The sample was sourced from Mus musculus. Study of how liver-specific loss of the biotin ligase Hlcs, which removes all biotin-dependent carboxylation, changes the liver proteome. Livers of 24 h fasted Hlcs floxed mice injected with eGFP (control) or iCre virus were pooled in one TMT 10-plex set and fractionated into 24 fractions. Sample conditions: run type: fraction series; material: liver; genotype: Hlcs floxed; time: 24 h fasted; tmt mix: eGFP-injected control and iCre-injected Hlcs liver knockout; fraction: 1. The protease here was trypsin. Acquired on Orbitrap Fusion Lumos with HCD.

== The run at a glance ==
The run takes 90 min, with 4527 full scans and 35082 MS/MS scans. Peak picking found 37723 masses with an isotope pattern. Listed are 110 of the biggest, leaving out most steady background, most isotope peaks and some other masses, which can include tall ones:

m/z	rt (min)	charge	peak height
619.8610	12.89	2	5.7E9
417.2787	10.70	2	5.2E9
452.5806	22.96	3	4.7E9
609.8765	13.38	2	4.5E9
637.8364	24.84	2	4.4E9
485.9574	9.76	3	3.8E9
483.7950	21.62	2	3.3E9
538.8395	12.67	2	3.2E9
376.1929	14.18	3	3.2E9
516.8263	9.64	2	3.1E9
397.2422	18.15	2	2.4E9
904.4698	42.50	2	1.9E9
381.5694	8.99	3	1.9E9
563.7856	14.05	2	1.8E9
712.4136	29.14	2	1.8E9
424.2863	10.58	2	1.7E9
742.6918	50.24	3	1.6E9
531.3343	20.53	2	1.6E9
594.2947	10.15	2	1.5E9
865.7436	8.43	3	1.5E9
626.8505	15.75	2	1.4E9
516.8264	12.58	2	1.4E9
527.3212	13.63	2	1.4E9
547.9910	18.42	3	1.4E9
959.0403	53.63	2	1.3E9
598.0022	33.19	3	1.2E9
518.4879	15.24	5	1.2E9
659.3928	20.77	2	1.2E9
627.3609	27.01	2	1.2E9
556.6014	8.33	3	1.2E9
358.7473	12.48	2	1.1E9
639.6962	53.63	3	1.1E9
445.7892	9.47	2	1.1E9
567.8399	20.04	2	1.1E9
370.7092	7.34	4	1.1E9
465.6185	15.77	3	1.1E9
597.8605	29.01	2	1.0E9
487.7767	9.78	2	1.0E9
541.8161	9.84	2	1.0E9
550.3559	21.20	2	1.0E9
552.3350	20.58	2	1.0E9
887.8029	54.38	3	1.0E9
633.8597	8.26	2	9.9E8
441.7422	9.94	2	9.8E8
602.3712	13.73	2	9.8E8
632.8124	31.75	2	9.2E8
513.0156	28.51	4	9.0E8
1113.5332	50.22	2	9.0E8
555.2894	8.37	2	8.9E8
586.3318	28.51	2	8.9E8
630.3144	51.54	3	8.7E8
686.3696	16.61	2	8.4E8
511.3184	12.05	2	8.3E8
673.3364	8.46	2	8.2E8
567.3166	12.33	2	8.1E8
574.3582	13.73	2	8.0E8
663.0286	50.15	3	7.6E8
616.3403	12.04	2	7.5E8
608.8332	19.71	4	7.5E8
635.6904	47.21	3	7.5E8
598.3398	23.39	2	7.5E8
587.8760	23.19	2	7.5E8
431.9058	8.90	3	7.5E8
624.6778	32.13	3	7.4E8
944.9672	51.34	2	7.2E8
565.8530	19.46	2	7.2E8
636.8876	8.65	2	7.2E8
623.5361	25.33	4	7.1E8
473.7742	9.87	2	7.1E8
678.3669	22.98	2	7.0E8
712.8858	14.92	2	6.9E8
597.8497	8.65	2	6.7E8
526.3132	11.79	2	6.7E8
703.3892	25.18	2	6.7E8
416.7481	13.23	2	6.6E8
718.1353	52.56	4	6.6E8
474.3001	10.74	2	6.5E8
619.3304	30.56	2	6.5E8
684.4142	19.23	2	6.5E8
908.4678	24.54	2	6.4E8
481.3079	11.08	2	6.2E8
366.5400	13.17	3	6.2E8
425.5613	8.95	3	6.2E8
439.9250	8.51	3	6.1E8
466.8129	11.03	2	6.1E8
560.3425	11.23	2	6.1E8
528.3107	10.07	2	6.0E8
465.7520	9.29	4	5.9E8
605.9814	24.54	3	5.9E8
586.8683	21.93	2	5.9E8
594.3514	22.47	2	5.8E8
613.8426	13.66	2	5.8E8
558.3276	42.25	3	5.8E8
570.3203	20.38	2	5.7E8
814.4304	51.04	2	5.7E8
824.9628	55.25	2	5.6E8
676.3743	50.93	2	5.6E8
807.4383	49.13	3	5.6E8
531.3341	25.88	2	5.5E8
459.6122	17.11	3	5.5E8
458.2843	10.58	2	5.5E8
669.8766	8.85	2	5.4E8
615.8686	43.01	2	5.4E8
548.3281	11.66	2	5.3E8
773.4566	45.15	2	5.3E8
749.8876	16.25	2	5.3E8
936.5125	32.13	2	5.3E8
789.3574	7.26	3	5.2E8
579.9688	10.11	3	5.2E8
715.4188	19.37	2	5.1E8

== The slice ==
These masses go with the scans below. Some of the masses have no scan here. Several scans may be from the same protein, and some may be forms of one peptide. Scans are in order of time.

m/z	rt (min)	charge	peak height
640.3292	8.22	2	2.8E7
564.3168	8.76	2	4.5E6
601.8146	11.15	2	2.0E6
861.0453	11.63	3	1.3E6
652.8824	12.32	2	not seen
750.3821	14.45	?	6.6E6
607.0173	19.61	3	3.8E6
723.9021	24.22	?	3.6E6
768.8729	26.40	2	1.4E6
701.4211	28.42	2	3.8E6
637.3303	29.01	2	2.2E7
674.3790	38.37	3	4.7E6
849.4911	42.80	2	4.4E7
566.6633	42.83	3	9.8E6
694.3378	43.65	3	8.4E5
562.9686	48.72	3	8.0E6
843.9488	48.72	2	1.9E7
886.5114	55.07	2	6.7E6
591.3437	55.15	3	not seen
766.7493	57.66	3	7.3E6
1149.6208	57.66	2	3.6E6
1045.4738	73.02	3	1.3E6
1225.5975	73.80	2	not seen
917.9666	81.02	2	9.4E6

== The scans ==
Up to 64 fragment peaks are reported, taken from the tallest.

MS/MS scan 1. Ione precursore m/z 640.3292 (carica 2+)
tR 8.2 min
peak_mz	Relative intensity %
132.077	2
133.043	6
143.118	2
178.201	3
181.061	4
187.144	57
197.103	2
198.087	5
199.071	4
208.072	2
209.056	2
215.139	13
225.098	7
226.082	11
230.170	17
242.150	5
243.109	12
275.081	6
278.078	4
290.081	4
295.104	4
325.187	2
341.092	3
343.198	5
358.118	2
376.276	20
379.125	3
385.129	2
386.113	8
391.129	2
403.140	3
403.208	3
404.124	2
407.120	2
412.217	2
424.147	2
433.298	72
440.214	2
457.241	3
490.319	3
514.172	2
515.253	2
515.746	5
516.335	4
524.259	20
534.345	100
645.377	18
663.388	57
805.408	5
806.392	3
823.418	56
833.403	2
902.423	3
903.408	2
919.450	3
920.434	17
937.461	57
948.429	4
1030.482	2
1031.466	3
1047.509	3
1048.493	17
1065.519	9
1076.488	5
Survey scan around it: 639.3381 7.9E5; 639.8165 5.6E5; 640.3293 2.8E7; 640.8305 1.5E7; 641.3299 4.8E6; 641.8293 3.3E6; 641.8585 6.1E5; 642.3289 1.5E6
Interpreted peaks: 133.043 (imm C(cam)), 187.144 (a2), 215.139 (b2), 230.170 (cleaved tag), 242.150 (LQ internal), 243.109 (QN internal), 275.081 (NC[Carbamidomethyl] internal), 290.081 (C[Carbamidomethyl]E internal), 325.187 (b3-H2O), 343.198 (b3), 376.276 (y1), 386.113 (NC[Carbamidomethyl]E-H2O internal), 391.129 (C[Carbamidomethyl]ET internal), 403.140 (QNC[Carbamidomethyl] internal), 403.208 (y5-H2O++), 404.124 (NC[Carbamidomethyl]E internal), 412.217 (y5++), 433.298 (y2), 440.214 (b4-NH3), 457.241 (b4), 516.335 (y3-H2O), 524.259 (y7-H2O++), 534.345 (y3), 645.377 (y4-H2O), 663.388 (y4), 805.408 (y5-H2O), 806.392 (y5-NH3), 823.418 (y5), 919.450 (y6-H2O), 920.434 (y6-NH3), 937.461 (y6), 1047.509 (y7-H2O), 1048.493 (y7-NH3), 1065.519 (y7)
Candidates:
#1 TLQNC[Carbamidomethyl]ETGK[TMT6plex] (0.99)
Protein: ADP-ribose glycohydrolase MACROD1 (Macrod1, Q922B1)

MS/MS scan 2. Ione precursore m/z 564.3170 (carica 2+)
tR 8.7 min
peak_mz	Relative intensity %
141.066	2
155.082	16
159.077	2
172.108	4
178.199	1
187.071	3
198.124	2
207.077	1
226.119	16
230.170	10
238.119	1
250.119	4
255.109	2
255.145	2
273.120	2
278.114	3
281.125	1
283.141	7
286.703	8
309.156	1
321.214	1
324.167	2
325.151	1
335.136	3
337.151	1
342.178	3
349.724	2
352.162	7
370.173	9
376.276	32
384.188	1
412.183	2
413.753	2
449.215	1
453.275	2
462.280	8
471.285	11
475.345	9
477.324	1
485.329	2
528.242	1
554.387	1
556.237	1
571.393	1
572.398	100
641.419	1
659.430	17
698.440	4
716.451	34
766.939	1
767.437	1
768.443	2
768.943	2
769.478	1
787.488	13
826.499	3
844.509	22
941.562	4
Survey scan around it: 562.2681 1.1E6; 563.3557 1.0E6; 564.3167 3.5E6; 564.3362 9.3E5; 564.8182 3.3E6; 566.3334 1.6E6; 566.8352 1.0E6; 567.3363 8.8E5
Interpreted peaks: 155.082 (PG internal), 159.077 (a2), 187.071 (b2), 226.119 (PGA internal), 230.170 (cleaved tag), 273.120 (GAGS internal), 283.141 (PGAG internal), 349.724 (y5-H2O++), 370.173 (PGAGS internal), 376.276 (y1), 384.188 (a5), 412.183 (b5), 413.753 (y7-H2O++), 462.280 (y8-H2O++), 471.285 (y8++), 475.345 (y2), 528.242 (a7), 554.387 (y3-H2O), 556.237 (b7), 572.398 (y3), 641.419 (y4-H2O), 659.430 (y4), 698.440 (y5-H2O), 716.451 (y5), 769.478 (y6-H2O), 787.488 (y6), 826.499 (y7-H2O), 844.509 (y7), 941.562 (y8)
Candidates:
#1 GEPGAGSPVK[TMT6plex] (0.99)
Protein: 5-oxoprolinase (Oplah, Q8K010)

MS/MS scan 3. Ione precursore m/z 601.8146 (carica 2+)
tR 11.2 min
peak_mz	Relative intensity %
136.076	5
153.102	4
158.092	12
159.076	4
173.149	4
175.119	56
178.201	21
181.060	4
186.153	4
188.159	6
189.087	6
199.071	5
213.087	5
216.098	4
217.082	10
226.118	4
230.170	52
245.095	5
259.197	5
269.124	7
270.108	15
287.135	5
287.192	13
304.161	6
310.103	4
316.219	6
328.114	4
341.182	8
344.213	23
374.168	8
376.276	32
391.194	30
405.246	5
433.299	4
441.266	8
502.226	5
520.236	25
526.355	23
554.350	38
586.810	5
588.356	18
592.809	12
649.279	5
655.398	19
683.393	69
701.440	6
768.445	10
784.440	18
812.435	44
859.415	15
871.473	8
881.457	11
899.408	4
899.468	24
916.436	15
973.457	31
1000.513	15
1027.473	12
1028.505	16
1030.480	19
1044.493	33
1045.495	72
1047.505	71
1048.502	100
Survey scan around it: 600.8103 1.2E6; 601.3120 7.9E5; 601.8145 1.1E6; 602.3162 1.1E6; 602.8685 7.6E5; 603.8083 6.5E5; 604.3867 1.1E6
Interpreted peaks: 158.092 (y1-NH3), 175.119 (y1), 230.170 (cleaved tag), 259.197 (a1), 287.135 (y2-NH3), 287.192 (b1), 304.161 (y2), 316.219 (a2), 344.213 (b2), 374.168 (y3-NH3), 391.194 (y3), 441.266 (b3), 502.226 (y4-H2O), 520.236 (y4), 526.355 (a4), 554.350 (b4), 592.809 (precursor-H2O++), 649.279 (y5), 655.398 (a5), 683.393 (b5), 784.440 (a6), 812.435 (b6), 859.415 (y7), 871.473 (a7), 881.457 (b7-H2O), 899.408 (y8-NH3), 899.468 (b7), 916.436 (y8), 1000.513 (a8), 1028.505 (b8)
Candidates:
#1 [TMT6plex]-GGPLEESER (0.99)
Protein: Coiled-coil domain-containing protein 9 (Ccdc9, Q8VC31)

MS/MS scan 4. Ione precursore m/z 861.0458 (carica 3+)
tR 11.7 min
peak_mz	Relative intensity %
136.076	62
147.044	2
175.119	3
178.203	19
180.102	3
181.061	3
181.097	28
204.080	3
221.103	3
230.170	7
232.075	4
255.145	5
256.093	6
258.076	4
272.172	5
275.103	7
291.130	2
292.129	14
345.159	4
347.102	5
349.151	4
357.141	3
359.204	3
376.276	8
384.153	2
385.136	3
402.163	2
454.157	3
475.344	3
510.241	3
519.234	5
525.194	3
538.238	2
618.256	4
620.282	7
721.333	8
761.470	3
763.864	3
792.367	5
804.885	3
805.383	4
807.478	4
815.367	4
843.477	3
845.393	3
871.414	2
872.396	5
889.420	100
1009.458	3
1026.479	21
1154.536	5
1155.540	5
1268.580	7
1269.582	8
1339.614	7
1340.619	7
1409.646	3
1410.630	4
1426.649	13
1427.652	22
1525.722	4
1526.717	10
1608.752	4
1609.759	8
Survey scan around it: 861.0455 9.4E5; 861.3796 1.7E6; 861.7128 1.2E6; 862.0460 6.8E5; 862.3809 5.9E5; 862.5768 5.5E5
Interpreted peaks: 136.076 (imm Y), 175.119 (y1), 204.080 (C[Carbamidomethyl]A-CO internal), 232.075 (C[Carbamidomethyl]A internal), 255.145 (y2-NH3), 272.172 (y2), 275.103 (b2-NH3), 292.129 (b2), 345.159 (C[Carbamidomethyl]AL internal), 347.102 (DC[Carbamidomethyl]A internal), 349.151 (b3), 359.204 (y3), 402.163 (QGTD internal), 519.234 (y4), 618.256 (PATTC[Carbamidomethyl]S internal), 620.282 (y5), 721.333 (y6), 792.367 (y7), 871.414 (y8-H2O), 872.396 (y8-NH3), 889.420 (y8), 1009.458 (y9-NH3), 1026.479 (y9), 1154.536 (y10), 1155.540 (y10 isotope), 1268.580 (y11), 1269.582 (y11 isotope), 1339.614 (y12), 1340.619 (y12 isotope), 1426.649 (y13), 1427.652 (y13 isotope), 1525.722 (y14), 1608.752 (y15-CH4SO), 1609.759 (y15-CH4SO isotope)
Candidates:
#1 YQGTDC[Carbamidomethyl]ALM[Oxidation]VSANQHPATTC[Carbamidomethyl]SPR (0.99)
Protein: 5-oxoprolinase (Oplah, Q8K010)

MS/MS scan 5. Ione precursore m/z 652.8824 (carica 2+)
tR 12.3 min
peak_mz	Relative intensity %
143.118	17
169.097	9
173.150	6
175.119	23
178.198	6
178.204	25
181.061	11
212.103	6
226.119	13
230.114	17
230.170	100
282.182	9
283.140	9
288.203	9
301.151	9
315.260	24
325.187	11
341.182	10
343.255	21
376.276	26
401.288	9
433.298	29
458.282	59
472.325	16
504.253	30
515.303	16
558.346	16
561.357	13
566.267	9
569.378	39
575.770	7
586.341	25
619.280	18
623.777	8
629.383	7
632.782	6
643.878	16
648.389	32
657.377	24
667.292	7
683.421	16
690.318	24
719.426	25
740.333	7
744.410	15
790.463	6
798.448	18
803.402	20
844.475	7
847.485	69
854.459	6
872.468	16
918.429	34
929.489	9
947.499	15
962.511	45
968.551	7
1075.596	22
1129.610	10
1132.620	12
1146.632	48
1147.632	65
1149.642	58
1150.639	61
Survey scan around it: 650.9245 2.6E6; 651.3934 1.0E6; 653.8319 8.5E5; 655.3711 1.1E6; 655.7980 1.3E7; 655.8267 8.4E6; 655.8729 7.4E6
Interpreted peaks: 212.103 (AAS-H2O internal), 230.114 (AAS internal), 230.170 (cleaved tag), 315.260 (a1), 343.255 (b1), 376.276 (y1), 433.298 (y2), 458.282 (b2), 515.303 (b3), 558.346 (a4), 561.357 (y3), 586.341 (b4), 629.383 (a5), 643.878 (precursor-H2O++), 648.389 (y4), 657.377 (b5), 719.426 (y5), 744.410 (b6), 790.463 (y6), 844.475 (a7), 847.485 (y7), 854.459 (b7-H2O), 872.468 (b7), 929.489 (b8), 962.511 (y8)
Candidates:
#1 [TMT6plex]-IDGAASQGK[TMT6plex] (0.99)
Protein: GTP-binding protein Rheb (Rheb, Q921J2)

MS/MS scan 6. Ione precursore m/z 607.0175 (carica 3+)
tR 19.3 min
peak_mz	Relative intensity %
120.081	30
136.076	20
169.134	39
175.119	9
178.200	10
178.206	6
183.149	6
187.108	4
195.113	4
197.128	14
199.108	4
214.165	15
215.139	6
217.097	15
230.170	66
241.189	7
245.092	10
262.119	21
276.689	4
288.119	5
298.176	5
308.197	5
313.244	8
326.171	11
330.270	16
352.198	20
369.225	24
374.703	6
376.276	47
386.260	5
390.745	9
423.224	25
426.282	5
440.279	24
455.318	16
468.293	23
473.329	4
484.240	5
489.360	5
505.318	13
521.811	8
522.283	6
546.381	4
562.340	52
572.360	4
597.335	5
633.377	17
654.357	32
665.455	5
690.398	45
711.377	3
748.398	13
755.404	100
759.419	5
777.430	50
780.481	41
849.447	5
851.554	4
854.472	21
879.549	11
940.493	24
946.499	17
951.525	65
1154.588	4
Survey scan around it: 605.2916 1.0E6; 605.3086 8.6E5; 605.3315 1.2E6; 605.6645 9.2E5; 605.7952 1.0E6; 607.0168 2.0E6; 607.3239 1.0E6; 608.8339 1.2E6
Interpreted peaks: 136.076 (imm Y), 230.170 (cleaved tag), 276.689 (b3++), 308.197 (PPI internal), 326.171 (PID internal), 330.270 (a1), 376.276 (y1), 390.745 (b5++), 423.224 (PPID internal), 440.279 (b6++), 455.318 (b2), 505.318 (y2), 521.811 (b7++), 562.340 (y3), 633.377 (y4), 665.455 (b4), 690.398 (y5), 759.419 (y6-H2O), 777.430 (y6), 780.481 (b5), 851.554 (a6), 879.549 (b6), 940.493 (y7), 1154.588 (y9)
Candidates:
#1 K[TMT6plex]PPIDVYSGAGEK[TMT6plex] (0.90)
#2 [TMT6plex]-KPPIDVYSGAGEK[TMT6plex] (0.10)
Protein: Bile salt export pump (Abcb11, Q9QY30)

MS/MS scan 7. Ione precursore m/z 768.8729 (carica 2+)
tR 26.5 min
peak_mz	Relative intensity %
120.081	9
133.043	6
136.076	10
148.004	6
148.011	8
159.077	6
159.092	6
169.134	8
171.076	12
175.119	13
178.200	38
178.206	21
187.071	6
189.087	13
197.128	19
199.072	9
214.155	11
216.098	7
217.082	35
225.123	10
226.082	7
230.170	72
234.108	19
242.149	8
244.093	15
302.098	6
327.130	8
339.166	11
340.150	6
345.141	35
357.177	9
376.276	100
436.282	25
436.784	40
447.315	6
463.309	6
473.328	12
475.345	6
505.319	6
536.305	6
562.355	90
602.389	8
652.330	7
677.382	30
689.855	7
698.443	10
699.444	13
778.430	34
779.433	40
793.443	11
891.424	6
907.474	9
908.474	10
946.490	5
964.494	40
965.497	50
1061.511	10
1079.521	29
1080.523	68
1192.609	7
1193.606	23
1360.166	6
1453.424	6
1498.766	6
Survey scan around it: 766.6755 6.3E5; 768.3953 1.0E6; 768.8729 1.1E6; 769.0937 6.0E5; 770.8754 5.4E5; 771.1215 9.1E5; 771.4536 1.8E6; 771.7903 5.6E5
Interpreted peaks: 159.092 (imm W), 189.087 (a2), 199.072 (b2-H2O), 217.082 (b2), 230.170 (cleaved tag), 302.098 (DGE internal), 327.130 (b3-H2O), 345.141 (b3), 357.177 (DQL internal), 376.276 (y1), 562.355 (y2), 677.382 (y3), 778.430 (y4), 907.474 (y5), 908.474 (y5 isotope), 946.490 (y6-H2O), 964.494 (y6), 1061.511 (y7-H2O), 1079.521 (y7), 1192.609 (y8)
Candidates:
#1 TDQLDGETDWK[TMT6plex] (0.99)
Protein: Probable phospholipid-transporting ATPase IIB (Atp9b, P98195) (or a close relative)

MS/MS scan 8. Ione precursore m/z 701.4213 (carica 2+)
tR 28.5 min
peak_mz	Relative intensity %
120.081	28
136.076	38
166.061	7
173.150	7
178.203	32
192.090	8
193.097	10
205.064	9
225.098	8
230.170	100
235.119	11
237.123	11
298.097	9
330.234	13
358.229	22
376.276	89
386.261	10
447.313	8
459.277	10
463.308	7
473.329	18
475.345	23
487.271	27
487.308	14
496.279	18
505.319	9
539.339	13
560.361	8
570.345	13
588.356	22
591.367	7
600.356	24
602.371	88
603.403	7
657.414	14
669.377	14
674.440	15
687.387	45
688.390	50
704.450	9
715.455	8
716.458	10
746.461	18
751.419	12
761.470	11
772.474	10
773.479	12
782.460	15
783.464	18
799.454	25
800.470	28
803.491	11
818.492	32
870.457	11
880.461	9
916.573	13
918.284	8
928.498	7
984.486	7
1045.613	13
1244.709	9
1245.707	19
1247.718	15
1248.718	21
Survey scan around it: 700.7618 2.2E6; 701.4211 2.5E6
Interpreted peaks: 230.170 (cleaved tag), 330.234 (a1), 358.229 (b1), 376.276 (y1), 459.277 (a2), 487.271 (b2), 487.308 (y2-H2O), 505.319 (y2), 600.356 (b3), 602.371 (y3), 669.377 (b4-H2O), 687.387 (b4), 715.455 (y4), 772.474 (a5), 782.460 (b5-H2O), 800.470 (b5)
Candidates:
#1 [TMT6plex]-QELSIPEK[TMT6plex] (0.99)
Protein: Bile salt export pump (Abcb11, Q9QY30)

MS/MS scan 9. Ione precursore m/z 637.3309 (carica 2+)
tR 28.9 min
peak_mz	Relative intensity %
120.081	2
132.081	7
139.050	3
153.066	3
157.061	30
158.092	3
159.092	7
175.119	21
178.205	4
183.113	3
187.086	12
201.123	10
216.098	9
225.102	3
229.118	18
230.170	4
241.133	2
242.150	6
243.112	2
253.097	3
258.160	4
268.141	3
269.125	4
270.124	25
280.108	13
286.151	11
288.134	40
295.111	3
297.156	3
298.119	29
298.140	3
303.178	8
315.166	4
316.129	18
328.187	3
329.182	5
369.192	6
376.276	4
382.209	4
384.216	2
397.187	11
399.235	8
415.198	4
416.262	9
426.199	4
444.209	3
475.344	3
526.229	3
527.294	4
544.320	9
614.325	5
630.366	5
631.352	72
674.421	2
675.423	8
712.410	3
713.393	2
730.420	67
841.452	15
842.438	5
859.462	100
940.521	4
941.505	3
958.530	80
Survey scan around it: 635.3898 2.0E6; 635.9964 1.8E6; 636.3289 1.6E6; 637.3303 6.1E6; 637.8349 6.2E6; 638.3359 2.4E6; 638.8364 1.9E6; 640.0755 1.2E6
Interpreted peaks: 158.092 (y1-NH3), 159.092 (imm W), 175.119 (y1), 201.123 (VE-CO internal), 216.098 (SQ internal), 229.118 (VE internal), 242.150 (QL internal), 286.151 (y2-NH3), 288.134 (a2), 297.156 (VSQ-H2O internal), 298.119 (b2-H2O), 303.178 (y2), 315.166 (VSQ internal), 316.129 (b2), 328.187 (VEV internal), 329.182 (SQL internal), 397.187 (b3-H2O), 399.235 (y3-NH3), 415.198 (b3), 416.262 (y3), 444.209 (EVSQ internal), 526.229 (b4-H2O), 527.294 (y4-NH3), 544.320 (y4), 614.325 (y5-NH3), 631.352 (y5), 712.410 (y6-H2O), 713.393 (y6-NH3), 730.420 (y6), 841.452 (y7-H2O), 842.438 (y7-NH3), 859.462 (y7), 940.521 (y8-H2O), 941.505 (y8-NH3), 958.530 (y8)
Candidates:
#1 EWVEVSQLQR (0.99)
Protein: 7-alpha-hydroxycholest-4-en-3-one 12-alpha-hydroxylase (Cyp8b1, O88962)

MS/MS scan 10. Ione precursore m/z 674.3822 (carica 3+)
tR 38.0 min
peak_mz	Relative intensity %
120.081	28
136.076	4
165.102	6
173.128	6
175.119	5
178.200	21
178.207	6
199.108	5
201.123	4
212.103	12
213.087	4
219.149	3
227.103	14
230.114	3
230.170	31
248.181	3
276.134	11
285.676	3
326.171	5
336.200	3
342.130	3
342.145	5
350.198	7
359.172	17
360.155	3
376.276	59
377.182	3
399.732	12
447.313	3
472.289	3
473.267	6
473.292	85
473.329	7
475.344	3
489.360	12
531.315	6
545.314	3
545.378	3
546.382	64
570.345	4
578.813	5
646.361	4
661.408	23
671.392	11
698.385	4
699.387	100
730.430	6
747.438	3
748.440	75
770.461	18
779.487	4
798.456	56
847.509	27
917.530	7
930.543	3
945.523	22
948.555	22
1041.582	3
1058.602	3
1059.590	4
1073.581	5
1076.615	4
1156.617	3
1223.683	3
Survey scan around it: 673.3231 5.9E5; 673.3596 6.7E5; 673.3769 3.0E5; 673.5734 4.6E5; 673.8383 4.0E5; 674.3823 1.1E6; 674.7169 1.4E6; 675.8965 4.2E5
Interpreted peaks: 120.081 (imm F), 173.128 (TV-CO internal), 199.108 (PE-CO internal), 201.123 (TV internal), 212.103 (QT-H2O internal), 213.087 (DP internal), 227.103 (PE internal), 230.114 (QT internal), 230.170 (cleaved tag), 276.134 (FQ internal), 285.676 (b3++), 326.171 (PEV internal), 342.130 (DPE internal), 350.198 (b4++), 359.172 (FQT-H2O internal), 376.276 (y1), 377.182 (FQT internal), 399.732 (b5++), 473.267 (b6++), 473.292 (b2), 489.360 (y2), 546.382 (y3), 570.345 (b3), 578.813 (b8-H2O++), 661.408 (y4), 671.392 (a4), 699.387 (b4), 730.430 (y5-H2O), 748.440 (y5), 770.461 (a5), 798.456 (b5), 847.509 (y6), 917.530 (a6), 930.543 (y7-H2O), 945.523 (b6), 948.555 (y7), 1058.602 (y8-H2O), 1059.590 (y8-NH3), 1073.581 (b7), 1076.615 (y8), 1156.617 (b8-H2O), 1223.683 (y9)
Candidates:
#1 K[TMT6plex]DPEVFQTVSDGLK[TMT6plex] (0.95)
Protein: EH domain-containing protein 3 (Ehd3, Q9QXY6)

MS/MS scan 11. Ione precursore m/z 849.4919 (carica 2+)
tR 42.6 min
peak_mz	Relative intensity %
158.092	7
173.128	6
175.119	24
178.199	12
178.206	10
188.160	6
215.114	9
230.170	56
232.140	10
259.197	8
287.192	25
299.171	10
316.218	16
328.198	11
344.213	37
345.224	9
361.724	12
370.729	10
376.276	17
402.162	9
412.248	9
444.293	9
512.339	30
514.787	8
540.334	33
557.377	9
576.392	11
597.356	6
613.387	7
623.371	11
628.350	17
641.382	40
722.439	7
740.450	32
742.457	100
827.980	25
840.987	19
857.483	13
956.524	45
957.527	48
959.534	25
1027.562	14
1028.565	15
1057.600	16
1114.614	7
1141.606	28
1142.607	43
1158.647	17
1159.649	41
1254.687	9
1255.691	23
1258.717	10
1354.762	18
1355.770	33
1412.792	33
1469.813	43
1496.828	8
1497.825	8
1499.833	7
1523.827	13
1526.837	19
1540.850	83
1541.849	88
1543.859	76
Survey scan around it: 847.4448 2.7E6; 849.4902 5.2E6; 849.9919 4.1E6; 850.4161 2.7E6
Interpreted peaks: 158.092 (y1-NH3), 175.119 (y1), 215.114 (y2-NH3), 230.170 (cleaved tag), 232.140 (y2), 259.197 (a1), 287.192 (b1), 299.171 (ANL internal), 316.218 (a2), 328.198 (y3-NH3), 344.213 (b2), 345.224 (y3), 402.162 (TDAN internal), 444.293 (y4), 512.339 (a4), 540.334 (b4), 557.377 (y5), 613.387 (a5), 623.371 (b5-H2O), 641.382 (b5), 722.439 (b6-H2O), 740.450 (b6), 742.457 (y7), 857.483 (y8), 956.524 (b8), 957.527 (b8 isotope), 1027.562 (b9), 1028.565 (b9 isotope), 1057.600 (y10), 1141.606 (b10), 1158.647 (y11), 1254.687 (b11), 1354.762 (y13)
Candidates:
#1 [TMT6plex]-GGPVTVTDANLVLGR (0.99)
Protein: 5-oxoprolinase (Oplah, Q8K010)

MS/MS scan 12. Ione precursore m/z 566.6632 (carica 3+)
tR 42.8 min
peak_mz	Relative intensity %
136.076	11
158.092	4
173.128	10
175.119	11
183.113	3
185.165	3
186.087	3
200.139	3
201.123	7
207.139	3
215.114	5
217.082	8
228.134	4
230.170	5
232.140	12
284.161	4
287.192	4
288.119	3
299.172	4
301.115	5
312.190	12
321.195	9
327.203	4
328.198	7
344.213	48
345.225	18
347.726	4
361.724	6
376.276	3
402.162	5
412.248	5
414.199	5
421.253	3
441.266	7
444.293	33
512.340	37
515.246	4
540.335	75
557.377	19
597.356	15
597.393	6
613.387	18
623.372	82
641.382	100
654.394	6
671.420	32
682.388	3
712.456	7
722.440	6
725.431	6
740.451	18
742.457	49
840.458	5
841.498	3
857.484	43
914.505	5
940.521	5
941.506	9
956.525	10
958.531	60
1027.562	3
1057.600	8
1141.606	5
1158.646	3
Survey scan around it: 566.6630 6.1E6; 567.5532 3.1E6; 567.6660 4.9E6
Same neutral mass as scan 11, at another charge and at about the same time. The peaks in common include scan 11's y2, y3, y4, y5, y7, y8, y10 and y11.
Interpreted peaks: 158.092 (y1-NH3), 173.128 (VT-CO internal), 175.119 (y1), 183.113 (VT-H2O internal), 186.087 (AN internal), 200.139 (NL-CO internal), 201.123 (VT internal), 215.114 (y2-NH3), 217.082 (TD internal), 228.134 (NL internal), 230.170 (cleaved tag), 232.140 (y2), 287.192 (b1), 288.119 (TDA internal), 299.172 (ANL internal), 301.115 (DAN internal), 327.203 (NLV internal), 328.198 (y3-NH3), 344.213 (b2), 345.225 (y3), 402.162 (TDAN internal), 414.199 (DANL internal), 441.266 (b3), 444.293 (y4), 512.340 (a4), 540.335 (b4), 557.377 (y5), 613.387 (a5), 623.372 (b5-H2O), 641.382 (b5), 654.394 (y6-NH3), 671.420 (y6), 712.456 (a6), 722.440 (b6-H2O), 725.431 (y7-NH3), 740.451 (b6), 742.457 (y7), 840.458 (y8-NH3), 841.498 (b7), 857.484 (y8), 940.521 (y9-H2O), 941.506 (y9-NH3), 956.525 (b8), 958.531 (y9), 1027.562 (b9), 1057.600 (y10), 1141.606 (b10), 1158.646 (y11)
Candidates:
#1 [TMT6plex]-GGPVTVTDANLVLGR (0.99)
Protein: 5-oxoprolinase (Oplah, Q8K010)

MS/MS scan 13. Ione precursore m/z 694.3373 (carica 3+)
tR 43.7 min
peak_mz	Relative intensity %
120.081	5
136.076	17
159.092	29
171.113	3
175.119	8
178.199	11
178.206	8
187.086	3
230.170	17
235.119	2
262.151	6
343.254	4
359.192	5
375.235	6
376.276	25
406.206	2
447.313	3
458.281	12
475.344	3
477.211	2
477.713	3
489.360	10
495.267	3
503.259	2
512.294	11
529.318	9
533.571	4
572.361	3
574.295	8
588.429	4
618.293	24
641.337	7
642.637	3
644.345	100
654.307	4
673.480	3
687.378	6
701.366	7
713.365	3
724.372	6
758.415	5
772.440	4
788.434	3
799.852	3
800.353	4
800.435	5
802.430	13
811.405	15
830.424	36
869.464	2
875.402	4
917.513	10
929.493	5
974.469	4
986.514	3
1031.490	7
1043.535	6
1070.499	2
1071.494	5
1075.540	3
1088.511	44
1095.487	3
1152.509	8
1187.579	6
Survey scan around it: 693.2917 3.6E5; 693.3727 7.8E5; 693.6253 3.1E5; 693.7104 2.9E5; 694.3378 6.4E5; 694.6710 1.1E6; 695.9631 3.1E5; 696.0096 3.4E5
Interpreted peaks: 136.076 (imm Y), 159.092 (imm W), 175.119 (y1), 230.170 (cleaved tag), 262.151 (y2), 343.254 (b1), 375.235 (y3), 458.281 (b2), 495.267 (y4-NH3), 512.294 (y4), 529.318 (b3), 641.337 (y5), 644.345 (b4), 724.372 (y6-CH4SO), 802.430 (a5), 811.405 (y7-CH4SO), 830.424 (b5), 875.402 (y7), 929.493 (b6), 974.469 (y8-CH4SO), 986.514 (b7), 1031.490 (y9-CH4SO), 1043.535 (b8), 1088.511 (y10-CH4SO), 1095.487 (y9), 1152.509 (y10), 1187.579 (y11-CH4SO)
Candidates:
#1 [TMT6plex]-LDADWVGGYSM[Oxidation]EHLSR (0.99)
Protein: Vitamin K-dependent gamma-carboxylase (Ggcx, Q9QYC7)

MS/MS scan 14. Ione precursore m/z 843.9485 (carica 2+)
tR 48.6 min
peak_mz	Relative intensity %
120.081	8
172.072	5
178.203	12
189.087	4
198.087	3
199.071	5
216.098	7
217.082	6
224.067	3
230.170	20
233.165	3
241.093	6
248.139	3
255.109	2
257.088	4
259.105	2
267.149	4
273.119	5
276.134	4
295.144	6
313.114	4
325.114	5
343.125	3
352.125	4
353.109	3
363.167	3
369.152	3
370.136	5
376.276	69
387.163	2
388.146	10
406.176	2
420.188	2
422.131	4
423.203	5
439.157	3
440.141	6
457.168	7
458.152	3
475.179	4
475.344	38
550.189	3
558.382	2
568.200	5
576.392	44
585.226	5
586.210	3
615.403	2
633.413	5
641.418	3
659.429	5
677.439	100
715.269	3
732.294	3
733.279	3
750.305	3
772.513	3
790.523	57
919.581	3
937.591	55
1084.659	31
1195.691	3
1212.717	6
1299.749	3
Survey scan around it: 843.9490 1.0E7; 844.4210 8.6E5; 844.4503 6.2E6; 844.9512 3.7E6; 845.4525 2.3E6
Interpreted peaks: 120.081 (imm F), 172.072 (NG internal), 189.087 (a2), 198.087 (TN-H2O internal), 199.071 (b2-H2O), 216.098 (TN internal), 217.082 (b2), 230.170 (cleaved tag), 241.093 (NGS-H2O internal), 248.139 (QF-CO internal), 255.109 (TNG-H2O internal), 259.105 (NGS internal), 267.149 (FF-CO internal), 273.119 (TNG internal), 276.134 (QF internal), 295.144 (FF internal), 313.114 (b3-H2O), 363.167 (SQF internal), 370.136 (b4-H2O), 376.276 (y1), 387.163 (NGSQ internal), 388.146 (b4), 420.188 (GSQF internal), 423.203 (QFF internal), 457.168 (b5-H2O), 458.152 (b5-NH3), 475.179 (b5), 475.344 (y2), 558.382 (y3-H2O), 576.392 (y3), 585.226 (b6-H2O), 586.210 (b6-NH3), 659.429 (y4-H2O), 677.439 (y4), 732.294 (b7-H2O), 733.279 (b7-NH3), 750.305 (b7), 772.513 (y5-H2O), 790.523 (y5), 919.581 (y6-H2O), 937.591 (y6), 1084.659 (y7), 1195.691 (y8-NH3), 1212.717 (y8), 1299.749 (y9)
Candidates:
#1 DTNGSQFFITTVK[TMT6plex] (0.99)
Protein: Peptidyl-prolyl cis-trans isomerase B (Ppib, P24369)

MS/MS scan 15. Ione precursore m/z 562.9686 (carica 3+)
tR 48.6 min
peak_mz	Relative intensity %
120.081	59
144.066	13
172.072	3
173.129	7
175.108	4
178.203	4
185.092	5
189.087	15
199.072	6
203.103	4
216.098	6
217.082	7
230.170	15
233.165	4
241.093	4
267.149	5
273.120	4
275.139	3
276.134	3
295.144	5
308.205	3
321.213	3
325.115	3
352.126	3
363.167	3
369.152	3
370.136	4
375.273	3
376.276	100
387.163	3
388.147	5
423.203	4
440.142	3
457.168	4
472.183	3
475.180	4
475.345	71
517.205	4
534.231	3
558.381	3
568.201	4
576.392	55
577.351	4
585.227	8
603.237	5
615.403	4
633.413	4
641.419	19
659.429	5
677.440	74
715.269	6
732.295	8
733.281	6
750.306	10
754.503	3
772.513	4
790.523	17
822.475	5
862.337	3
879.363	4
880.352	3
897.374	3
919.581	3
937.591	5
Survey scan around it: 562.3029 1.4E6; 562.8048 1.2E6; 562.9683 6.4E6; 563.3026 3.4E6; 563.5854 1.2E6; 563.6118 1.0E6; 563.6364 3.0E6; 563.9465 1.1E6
Same neutral mass as scan 14, in a different charge state and at about the same time. The peaks in common include scan 14's b5, b7, y1, y2, y3, y4, y5 and y6.
Interpreted peaks: 120.081 (imm F), 172.072 (NG internal), 175.108 (TT-CO internal), 185.092 (TT-H2O internal), 189.087 (a2), 199.072 (b2-H2O), 203.103 (TT internal), 216.098 (TN internal), 217.082 (b2), 230.170 (cleaved tag), 267.149 (FF-CO internal), 273.120 (TNG internal), 276.134 (QF internal), 295.144 (FF internal), 363.167 (SQF internal), 370.136 (b4-H2O), 376.276 (y1), 387.163 (NGSQ internal), 388.147 (b4), 423.203 (QFF internal), 457.168 (b5-H2O), 475.180 (b5), 475.345 (y2), 558.381 (y3-H2O), 576.392 (y3), 585.227 (b6-H2O), 603.237 (b6), 659.429 (y4-H2O), 677.440 (y4), 732.295 (b7-H2O), 733.281 (b7-NH3), 750.306 (b7), 772.513 (y5-H2O), 790.523 (y5), 879.363 (b8-H2O), 880.352 (b8-NH3), 897.374 (b8), 919.581 (y6-H2O), 937.591 (y6)
Candidates:
#1 DTNGSQFFITTVK[TMT6plex] (0.99)
Protein: Peptidyl-prolyl cis-trans isomerase B (Ppib, P24369)

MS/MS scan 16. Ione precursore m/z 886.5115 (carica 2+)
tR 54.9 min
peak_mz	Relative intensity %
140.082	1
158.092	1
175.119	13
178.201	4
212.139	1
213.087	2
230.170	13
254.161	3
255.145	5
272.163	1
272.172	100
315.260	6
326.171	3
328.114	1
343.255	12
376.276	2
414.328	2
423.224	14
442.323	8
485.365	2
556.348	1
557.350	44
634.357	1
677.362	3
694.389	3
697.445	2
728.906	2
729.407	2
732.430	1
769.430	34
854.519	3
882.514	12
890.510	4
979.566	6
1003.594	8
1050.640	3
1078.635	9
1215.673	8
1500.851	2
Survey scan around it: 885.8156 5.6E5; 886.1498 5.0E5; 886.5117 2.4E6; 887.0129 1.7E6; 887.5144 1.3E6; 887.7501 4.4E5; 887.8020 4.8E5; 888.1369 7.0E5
Interpreted peaks: 158.092 (y1-NH3), 175.119 (y1), 213.087 (DP internal), 230.170 (cleaved tag), 254.161 (y2-H2O), 255.145 (y2-NH3), 272.172 (y2), 315.260 (a1), 326.171 (PDI internal), 328.114 (DPD internal), 343.255 (b1), 414.328 (a2), 423.224 (PDIP internal), 442.323 (b2), 557.350 (b3), 677.362 (y6-NH3), 694.389 (y6), 769.430 (b5), 854.519 (a6), 882.514 (b6), 890.510 (y8), 979.566 (b7), 1003.594 (y9), 1050.640 (a8), 1078.635 (b8), 1215.673 (y11), 1500.851 (b12)
Candidates:
#1 [TMT6plex]-LVDPDIPVPPIDPR (0.99)
Protein: 7-alpha-hydroxycholest-4-en-3-one 12-alpha-hydroxylase (Cyp8b1, O88962)

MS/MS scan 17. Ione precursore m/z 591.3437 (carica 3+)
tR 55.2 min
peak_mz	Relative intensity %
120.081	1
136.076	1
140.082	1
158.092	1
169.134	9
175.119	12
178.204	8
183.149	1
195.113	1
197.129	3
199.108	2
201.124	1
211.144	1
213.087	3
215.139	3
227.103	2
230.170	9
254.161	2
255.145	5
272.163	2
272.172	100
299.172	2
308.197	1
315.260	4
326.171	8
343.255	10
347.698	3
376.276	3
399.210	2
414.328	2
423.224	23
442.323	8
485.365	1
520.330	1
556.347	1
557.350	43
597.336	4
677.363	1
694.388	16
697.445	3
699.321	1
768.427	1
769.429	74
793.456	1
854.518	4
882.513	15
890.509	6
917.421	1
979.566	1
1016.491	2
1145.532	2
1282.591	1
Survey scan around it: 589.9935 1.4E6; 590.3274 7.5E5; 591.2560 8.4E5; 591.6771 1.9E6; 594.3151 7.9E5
The same neutral mass as scan 16, in a different charge state and at about the same time. Recurring here: scan 16's b3, b5, b6, b7, y1, y2, y6 and y8.
Interpreted peaks: 158.092 (y1-NH3), 169.134 (PV-CO internal), 175.119 (y1), 183.149 (IP-CO internal), 195.113 (PP internal), 197.129 (PV internal), 211.144 (IP internal), 213.087 (DP internal), 230.170 (cleaved tag), 254.161 (y2-H2O), 255.145 (y2-NH3), 272.172 (y2), 299.172 (y5++), 308.197 (PPI internal), 315.260 (a1), 326.171 (PDI internal), 343.255 (b1), 347.698 (y6++), 414.328 (a2), 423.224 (PDIP internal), 442.323 (b2), 557.350 (b3), 597.336 (y5), 677.363 (y6-NH3), 694.388 (y6), 769.429 (b5), 793.456 (y7), 854.518 (a6), 882.513 (b6), 890.509 (y8), 979.566 (b7)
Candidates:
#1 [TMT6plex]-LVDPDIPVPPIDPR (0.99)
Protein: 7-alpha-hydroxycholest-4-en-3-one 12-alpha-hydroxylase (Cyp8b1, O88962)

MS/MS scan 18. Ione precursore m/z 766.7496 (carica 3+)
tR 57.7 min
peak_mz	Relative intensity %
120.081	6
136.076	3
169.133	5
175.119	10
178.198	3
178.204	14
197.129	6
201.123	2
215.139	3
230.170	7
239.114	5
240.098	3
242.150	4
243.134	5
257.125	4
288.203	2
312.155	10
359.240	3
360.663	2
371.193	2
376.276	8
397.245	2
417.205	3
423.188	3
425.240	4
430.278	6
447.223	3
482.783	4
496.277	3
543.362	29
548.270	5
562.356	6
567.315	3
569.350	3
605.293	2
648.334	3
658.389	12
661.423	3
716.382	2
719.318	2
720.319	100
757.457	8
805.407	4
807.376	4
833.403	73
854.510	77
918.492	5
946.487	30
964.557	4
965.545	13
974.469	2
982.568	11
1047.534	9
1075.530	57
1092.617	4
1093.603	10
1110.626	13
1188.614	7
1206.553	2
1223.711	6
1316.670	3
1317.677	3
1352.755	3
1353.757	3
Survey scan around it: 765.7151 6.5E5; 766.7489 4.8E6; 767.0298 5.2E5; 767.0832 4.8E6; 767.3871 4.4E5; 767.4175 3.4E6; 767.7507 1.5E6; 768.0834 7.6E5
Interpreted peaks: 169.133 (PV-CO internal), 175.119 (y1), 197.129 (PV internal), 215.139 (LE-CO internal), 230.170 (cleaved tag), 242.150 (IQ internal), 243.134 (LE internal), 257.125 (QQ internal), 288.203 (y2), 312.155 (PVD internal), 359.240 (y3), 371.193 (EIQ internal), 425.240 (PVDL internal), 430.278 (y4), 447.223 (b2), 482.783 (y9-H2O++), 496.277 (PVDLA internal), 543.362 (y5), 548.270 (b3), 567.315 (PVDLAA internal), 605.293 (b4), 658.389 (y6), 720.319 (b5), 757.457 (y7), 805.407 (a6), 833.403 (b6), 854.510 (y8), 918.492 (a7), 946.487 (b7), 964.557 (y9-H2O), 965.545 (y9-NH3), 982.568 (y9), 1047.534 (a8), 1075.530 (b8), 1092.617 (y10-H2O), 1093.603 (y10-NH3), 1110.626 (y10), 1188.614 (b9), 1223.711 (y11), 1316.670 (b10), 1317.677 (b10 isotope), 1352.755 (y12), 1353.757 (y12 isotope)
Candidates:
#1 [TMT6plex]-GC[Carbamidomethyl]TGDLLEIQQPVDLAALR (0.99)
Protein: 5-oxoprolinase (Oplah, Q8K010)

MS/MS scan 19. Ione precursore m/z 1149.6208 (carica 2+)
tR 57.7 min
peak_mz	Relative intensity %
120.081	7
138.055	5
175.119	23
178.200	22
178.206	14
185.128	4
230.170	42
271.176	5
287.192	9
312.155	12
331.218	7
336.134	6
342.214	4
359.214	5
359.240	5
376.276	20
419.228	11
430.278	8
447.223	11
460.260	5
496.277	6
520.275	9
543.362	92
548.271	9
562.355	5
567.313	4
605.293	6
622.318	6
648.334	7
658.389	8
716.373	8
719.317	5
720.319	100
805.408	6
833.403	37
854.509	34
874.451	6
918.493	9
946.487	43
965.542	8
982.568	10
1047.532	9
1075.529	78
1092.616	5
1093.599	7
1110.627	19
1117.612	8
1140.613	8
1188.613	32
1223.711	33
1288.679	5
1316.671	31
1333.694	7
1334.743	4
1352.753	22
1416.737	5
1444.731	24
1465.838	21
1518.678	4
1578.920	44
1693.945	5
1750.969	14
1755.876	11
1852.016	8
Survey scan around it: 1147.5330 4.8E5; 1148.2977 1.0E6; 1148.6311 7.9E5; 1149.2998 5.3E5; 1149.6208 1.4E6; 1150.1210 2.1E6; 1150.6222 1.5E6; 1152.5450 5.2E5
The same neutral mass as scan 18, at another charge and at about the same time. The peaks in common include scan 18's y4, y5, y6, y8, y9, y10, y11 and y12.
Interpreted peaks: 175.119 (y1), 185.128 (LA internal), 230.170 (cleaved tag), 271.176 (y2-NH3), 287.192 (b1), 312.155 (PVD internal), 342.214 (y3-NH3), 359.240 (y3), 419.228 (a2), 430.278 (y4), 447.223 (b2), 496.277 (PVDLA internal), 520.275 (a3), 543.362 (y5), 548.271 (b3), 567.313 (PVDLAA internal), 605.293 (b4), 658.389 (y6), 720.319 (b5), 805.408 (a6), 833.403 (b6), 854.509 (y8), 918.493 (a7), 946.487 (b7), 965.542 (y9-NH3), 982.568 (y9), 1047.532 (a8), 1075.529 (b8), 1092.616 (y10-H2O), 1093.599 (y10-NH3), 1110.627 (y10), 1140.613 (precursor-H2O++), 1188.613 (b9), 1223.711 (y11), 1288.679 (a10), 1316.671 (b10), 1334.743 (y12-H2O), 1352.753 (y12), 1416.737 (a11), 1444.731 (b11), 1465.838 (y13), 1578.920 (y14), 1693.945 (y15), 1750.969 (y16), 1755.876 (b14), 1852.016 (y17)
Candidates:
#1 [TMT6plex]-GC[Carbamidomethyl]TGDLLEIQQPVDLAALR (0.99)
Protein: 5-oxoprolinase (Oplah, Q8K010)

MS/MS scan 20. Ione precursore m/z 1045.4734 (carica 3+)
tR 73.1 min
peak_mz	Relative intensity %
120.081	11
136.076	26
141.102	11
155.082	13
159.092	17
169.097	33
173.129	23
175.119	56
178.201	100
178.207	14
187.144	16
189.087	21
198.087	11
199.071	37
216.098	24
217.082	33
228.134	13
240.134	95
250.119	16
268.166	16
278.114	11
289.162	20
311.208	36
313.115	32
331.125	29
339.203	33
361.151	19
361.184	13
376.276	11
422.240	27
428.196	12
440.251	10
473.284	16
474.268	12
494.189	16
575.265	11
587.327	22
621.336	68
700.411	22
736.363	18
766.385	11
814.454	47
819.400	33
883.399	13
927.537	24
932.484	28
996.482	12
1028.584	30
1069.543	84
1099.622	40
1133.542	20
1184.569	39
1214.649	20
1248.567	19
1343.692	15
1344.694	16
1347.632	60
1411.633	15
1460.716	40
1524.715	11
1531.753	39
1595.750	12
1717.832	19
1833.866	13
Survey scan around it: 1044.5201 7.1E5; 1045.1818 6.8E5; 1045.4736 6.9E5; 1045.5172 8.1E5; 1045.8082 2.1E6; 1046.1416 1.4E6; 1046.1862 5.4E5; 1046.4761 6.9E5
Interpreted peaks: 120.081 (imm F), 136.076 (imm Y), 159.092 (imm W), 175.119 (y1), 189.087 (a2), 199.071 (b2-H2O), 217.082 (b2), 313.115 (b3-H2O), 331.125 (b3), 361.184 (y3), 474.268 (y4), 494.189 (b4), 621.336 (y5), 736.363 (y6), 819.400 (y7-CH4SO), 883.399 (y7), 932.484 (y8-CH4SO), 996.482 (y8), 1069.543 (y9-CH4SO), 1133.542 (y9), 1184.569 (y10-CH4SO), 1248.567 (y10), 1347.632 (y11-CH4SO), 1411.633 (y11), 1460.716 (y12-CH4SO), 1524.715 (y12), 1531.753 (y13-CH4SO), 1595.750 (y13), 1717.832 (y14-CH4SO)
Candidates:
#1 DTNYTLNTDSLDWALYDHLM[Oxidation]DFLADR (0.99)
Protein: Complement component 1 Q subcomponent-binding protein, mitochondrial (C1qbp, O35658)

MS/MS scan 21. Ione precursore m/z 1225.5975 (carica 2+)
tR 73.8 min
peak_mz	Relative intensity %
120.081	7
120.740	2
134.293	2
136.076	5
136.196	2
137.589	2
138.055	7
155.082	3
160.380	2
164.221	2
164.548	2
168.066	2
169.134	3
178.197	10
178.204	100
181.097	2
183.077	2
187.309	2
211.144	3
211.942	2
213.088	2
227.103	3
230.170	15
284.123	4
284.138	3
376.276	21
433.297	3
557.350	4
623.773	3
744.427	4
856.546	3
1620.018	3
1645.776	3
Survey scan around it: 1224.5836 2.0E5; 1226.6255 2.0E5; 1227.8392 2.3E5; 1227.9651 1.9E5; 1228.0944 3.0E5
Interpreted peaks: none made
Candidates: not identified

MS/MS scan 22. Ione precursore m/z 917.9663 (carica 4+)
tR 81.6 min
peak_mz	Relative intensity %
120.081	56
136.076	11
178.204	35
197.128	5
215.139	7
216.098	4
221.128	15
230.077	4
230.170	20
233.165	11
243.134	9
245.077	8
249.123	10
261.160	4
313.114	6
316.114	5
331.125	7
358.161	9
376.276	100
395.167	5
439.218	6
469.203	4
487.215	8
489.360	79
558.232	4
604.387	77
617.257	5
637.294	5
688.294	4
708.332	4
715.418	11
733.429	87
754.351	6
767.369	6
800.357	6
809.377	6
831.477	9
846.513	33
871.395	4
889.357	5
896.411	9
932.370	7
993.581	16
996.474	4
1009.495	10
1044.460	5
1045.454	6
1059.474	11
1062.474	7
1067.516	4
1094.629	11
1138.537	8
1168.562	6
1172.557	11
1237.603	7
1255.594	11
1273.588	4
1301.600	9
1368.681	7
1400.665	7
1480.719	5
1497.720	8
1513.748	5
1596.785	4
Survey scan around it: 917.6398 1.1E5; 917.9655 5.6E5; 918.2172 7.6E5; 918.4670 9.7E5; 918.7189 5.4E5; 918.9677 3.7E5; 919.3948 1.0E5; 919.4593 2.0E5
Interpreted peaks: 120.081 (imm F), 136.076 (imm Y), 197.128 (IT-H2O internal), 215.139 (IT internal), 216.098 (NT internal), 221.128 (TF-CO internal), 230.077 (DN internal), 230.170 (cleaved tag), 233.165 (FL-CO internal), 243.134 (EL internal), 245.077 (DE internal), 249.123 (TF internal), 261.160 (FL internal), 313.114 (DNT-H2O internal), 316.114 (ADE internal), 331.125 (DNT internal), 358.161 (DEL internal), 376.276 (y1), 395.167 (EHQ internal), 469.203 (b5-H2O), 487.215 (b5), 489.360 (y2), 558.232 (HQEY internal), 604.387 (y3), 617.257 (b6-NH3), 688.294 (b7-NH3), 715.418 (y4-H2O), 733.429 (y4), 846.513 (y5), 932.370 (b9-NH3), 993.581 (y6), 1044.460 (b10-H2O), 1045.454 (b10-NH3), 1062.474 (b10), 1094.629 (y7)
Candidates:
#1 GVDNTFADELVELSTALEHQEYITFLEDLK[TMT6plex] (0.90)
Protein: Complement component 1 Q subcomponent-binding protein, mitochondrial (C1qbp, O35658)

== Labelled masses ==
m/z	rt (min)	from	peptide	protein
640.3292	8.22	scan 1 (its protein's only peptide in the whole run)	TLQNC[Carbamidomethyl]ETGK[TMT6plex]	Macrod1 (rests on one peptide)
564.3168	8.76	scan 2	GEPGAGSPVK[TMT6plex]	Oplah
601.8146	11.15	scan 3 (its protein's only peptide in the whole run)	[TMT6plex]-GGPLEESER	Ccdc9 (rests on one peptide)
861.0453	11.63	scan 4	YQGTDC[Carbamidomethyl]ALM[Oxidation]VSANQHPATTC[Carbamidomethyl]SPR	Oplah
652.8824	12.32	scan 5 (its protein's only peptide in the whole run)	[TMT6plex]-IDGAASQGK[TMT6plex]	Rheb (rests on one peptide)
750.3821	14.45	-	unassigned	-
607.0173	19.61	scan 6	K[TMT6plex]PPIDVYSGAGEK[TMT6plex] (site uncertain)	Abcb11
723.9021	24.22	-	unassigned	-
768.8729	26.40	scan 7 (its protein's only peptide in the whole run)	TDQLDGETDWK[TMT6plex]	Atp9b (or a close relative) (rests on one peptide)
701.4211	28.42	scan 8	[TMT6plex]-QELSIPEK[TMT6plex]	Abcb11
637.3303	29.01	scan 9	EWVEVSQLQR	Cyp8b1
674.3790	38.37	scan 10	K[TMT6plex]DPEVFQTVSDGLK[TMT6plex]	Ehd3
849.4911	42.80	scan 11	[TMT6plex]-GGPVTVTDANLVLGR	Oplah
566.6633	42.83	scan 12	[TMT6plex]-GGPVTVTDANLVLGR	Oplah
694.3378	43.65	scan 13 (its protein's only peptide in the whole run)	[TMT6plex]-LDADWVGGYSM[Oxidation]EHLSR	Ggcx (rests on one peptide)
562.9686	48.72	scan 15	DTNGSQFFITTVK[TMT6plex]	Ppib
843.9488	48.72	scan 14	DTNGSQFFITTVK[TMT6plex]	Ppib
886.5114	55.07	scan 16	[TMT6plex]-LVDPDIPVPPIDPR	Cyp8b1
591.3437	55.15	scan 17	[TMT6plex]-LVDPDIPVPPIDPR	Cyp8b1
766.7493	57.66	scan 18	[TMT6plex]-GC[Carbamidomethyl]TGDLLEIQQPVDLAALR	Oplah
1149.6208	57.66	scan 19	[TMT6plex]-GC[Carbamidomethyl]TGDLLEIQQPVDLAALR	Oplah
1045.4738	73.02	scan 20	DTNYTLNTDSLDWALYDHLM[Oxidation]DFLADR	C1qbp
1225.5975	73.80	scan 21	unassigned	-
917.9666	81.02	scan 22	GVDNTFADELVELSTALEHQEYITFLEDLK[TMT6plex]	C1qbp

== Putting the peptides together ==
- Scans 2, 4, 11, 12, 18 and 19: 4 peptides of 5-oxoprolinase (Oplah, Q8K010). These scans cover residues 145-173, 386-400 and 582-604 of its 1288 residues.
- Scans 6 and 8: 2 peptides of Bile salt export pump (Abcb11, Q9QY30). These scans cover residues 98-105 and 1058-1070 of its 1321 residues.
- Scans 9, 16 and 17: 2 peptides of 7-alpha-hydroxycholest-4-en-3-one 12-alpha-hydroxylase (Cyp8b1, O88962). These scans cover residues 224-233 and 464-477 of its 500 residues.
- Scans 20 and 22: 2 peptides of Complement component 1 Q subcomponent-binding protein, mitochondrial (C1qbp, O35658). These scans cover residues 217-272 of its 278 residues.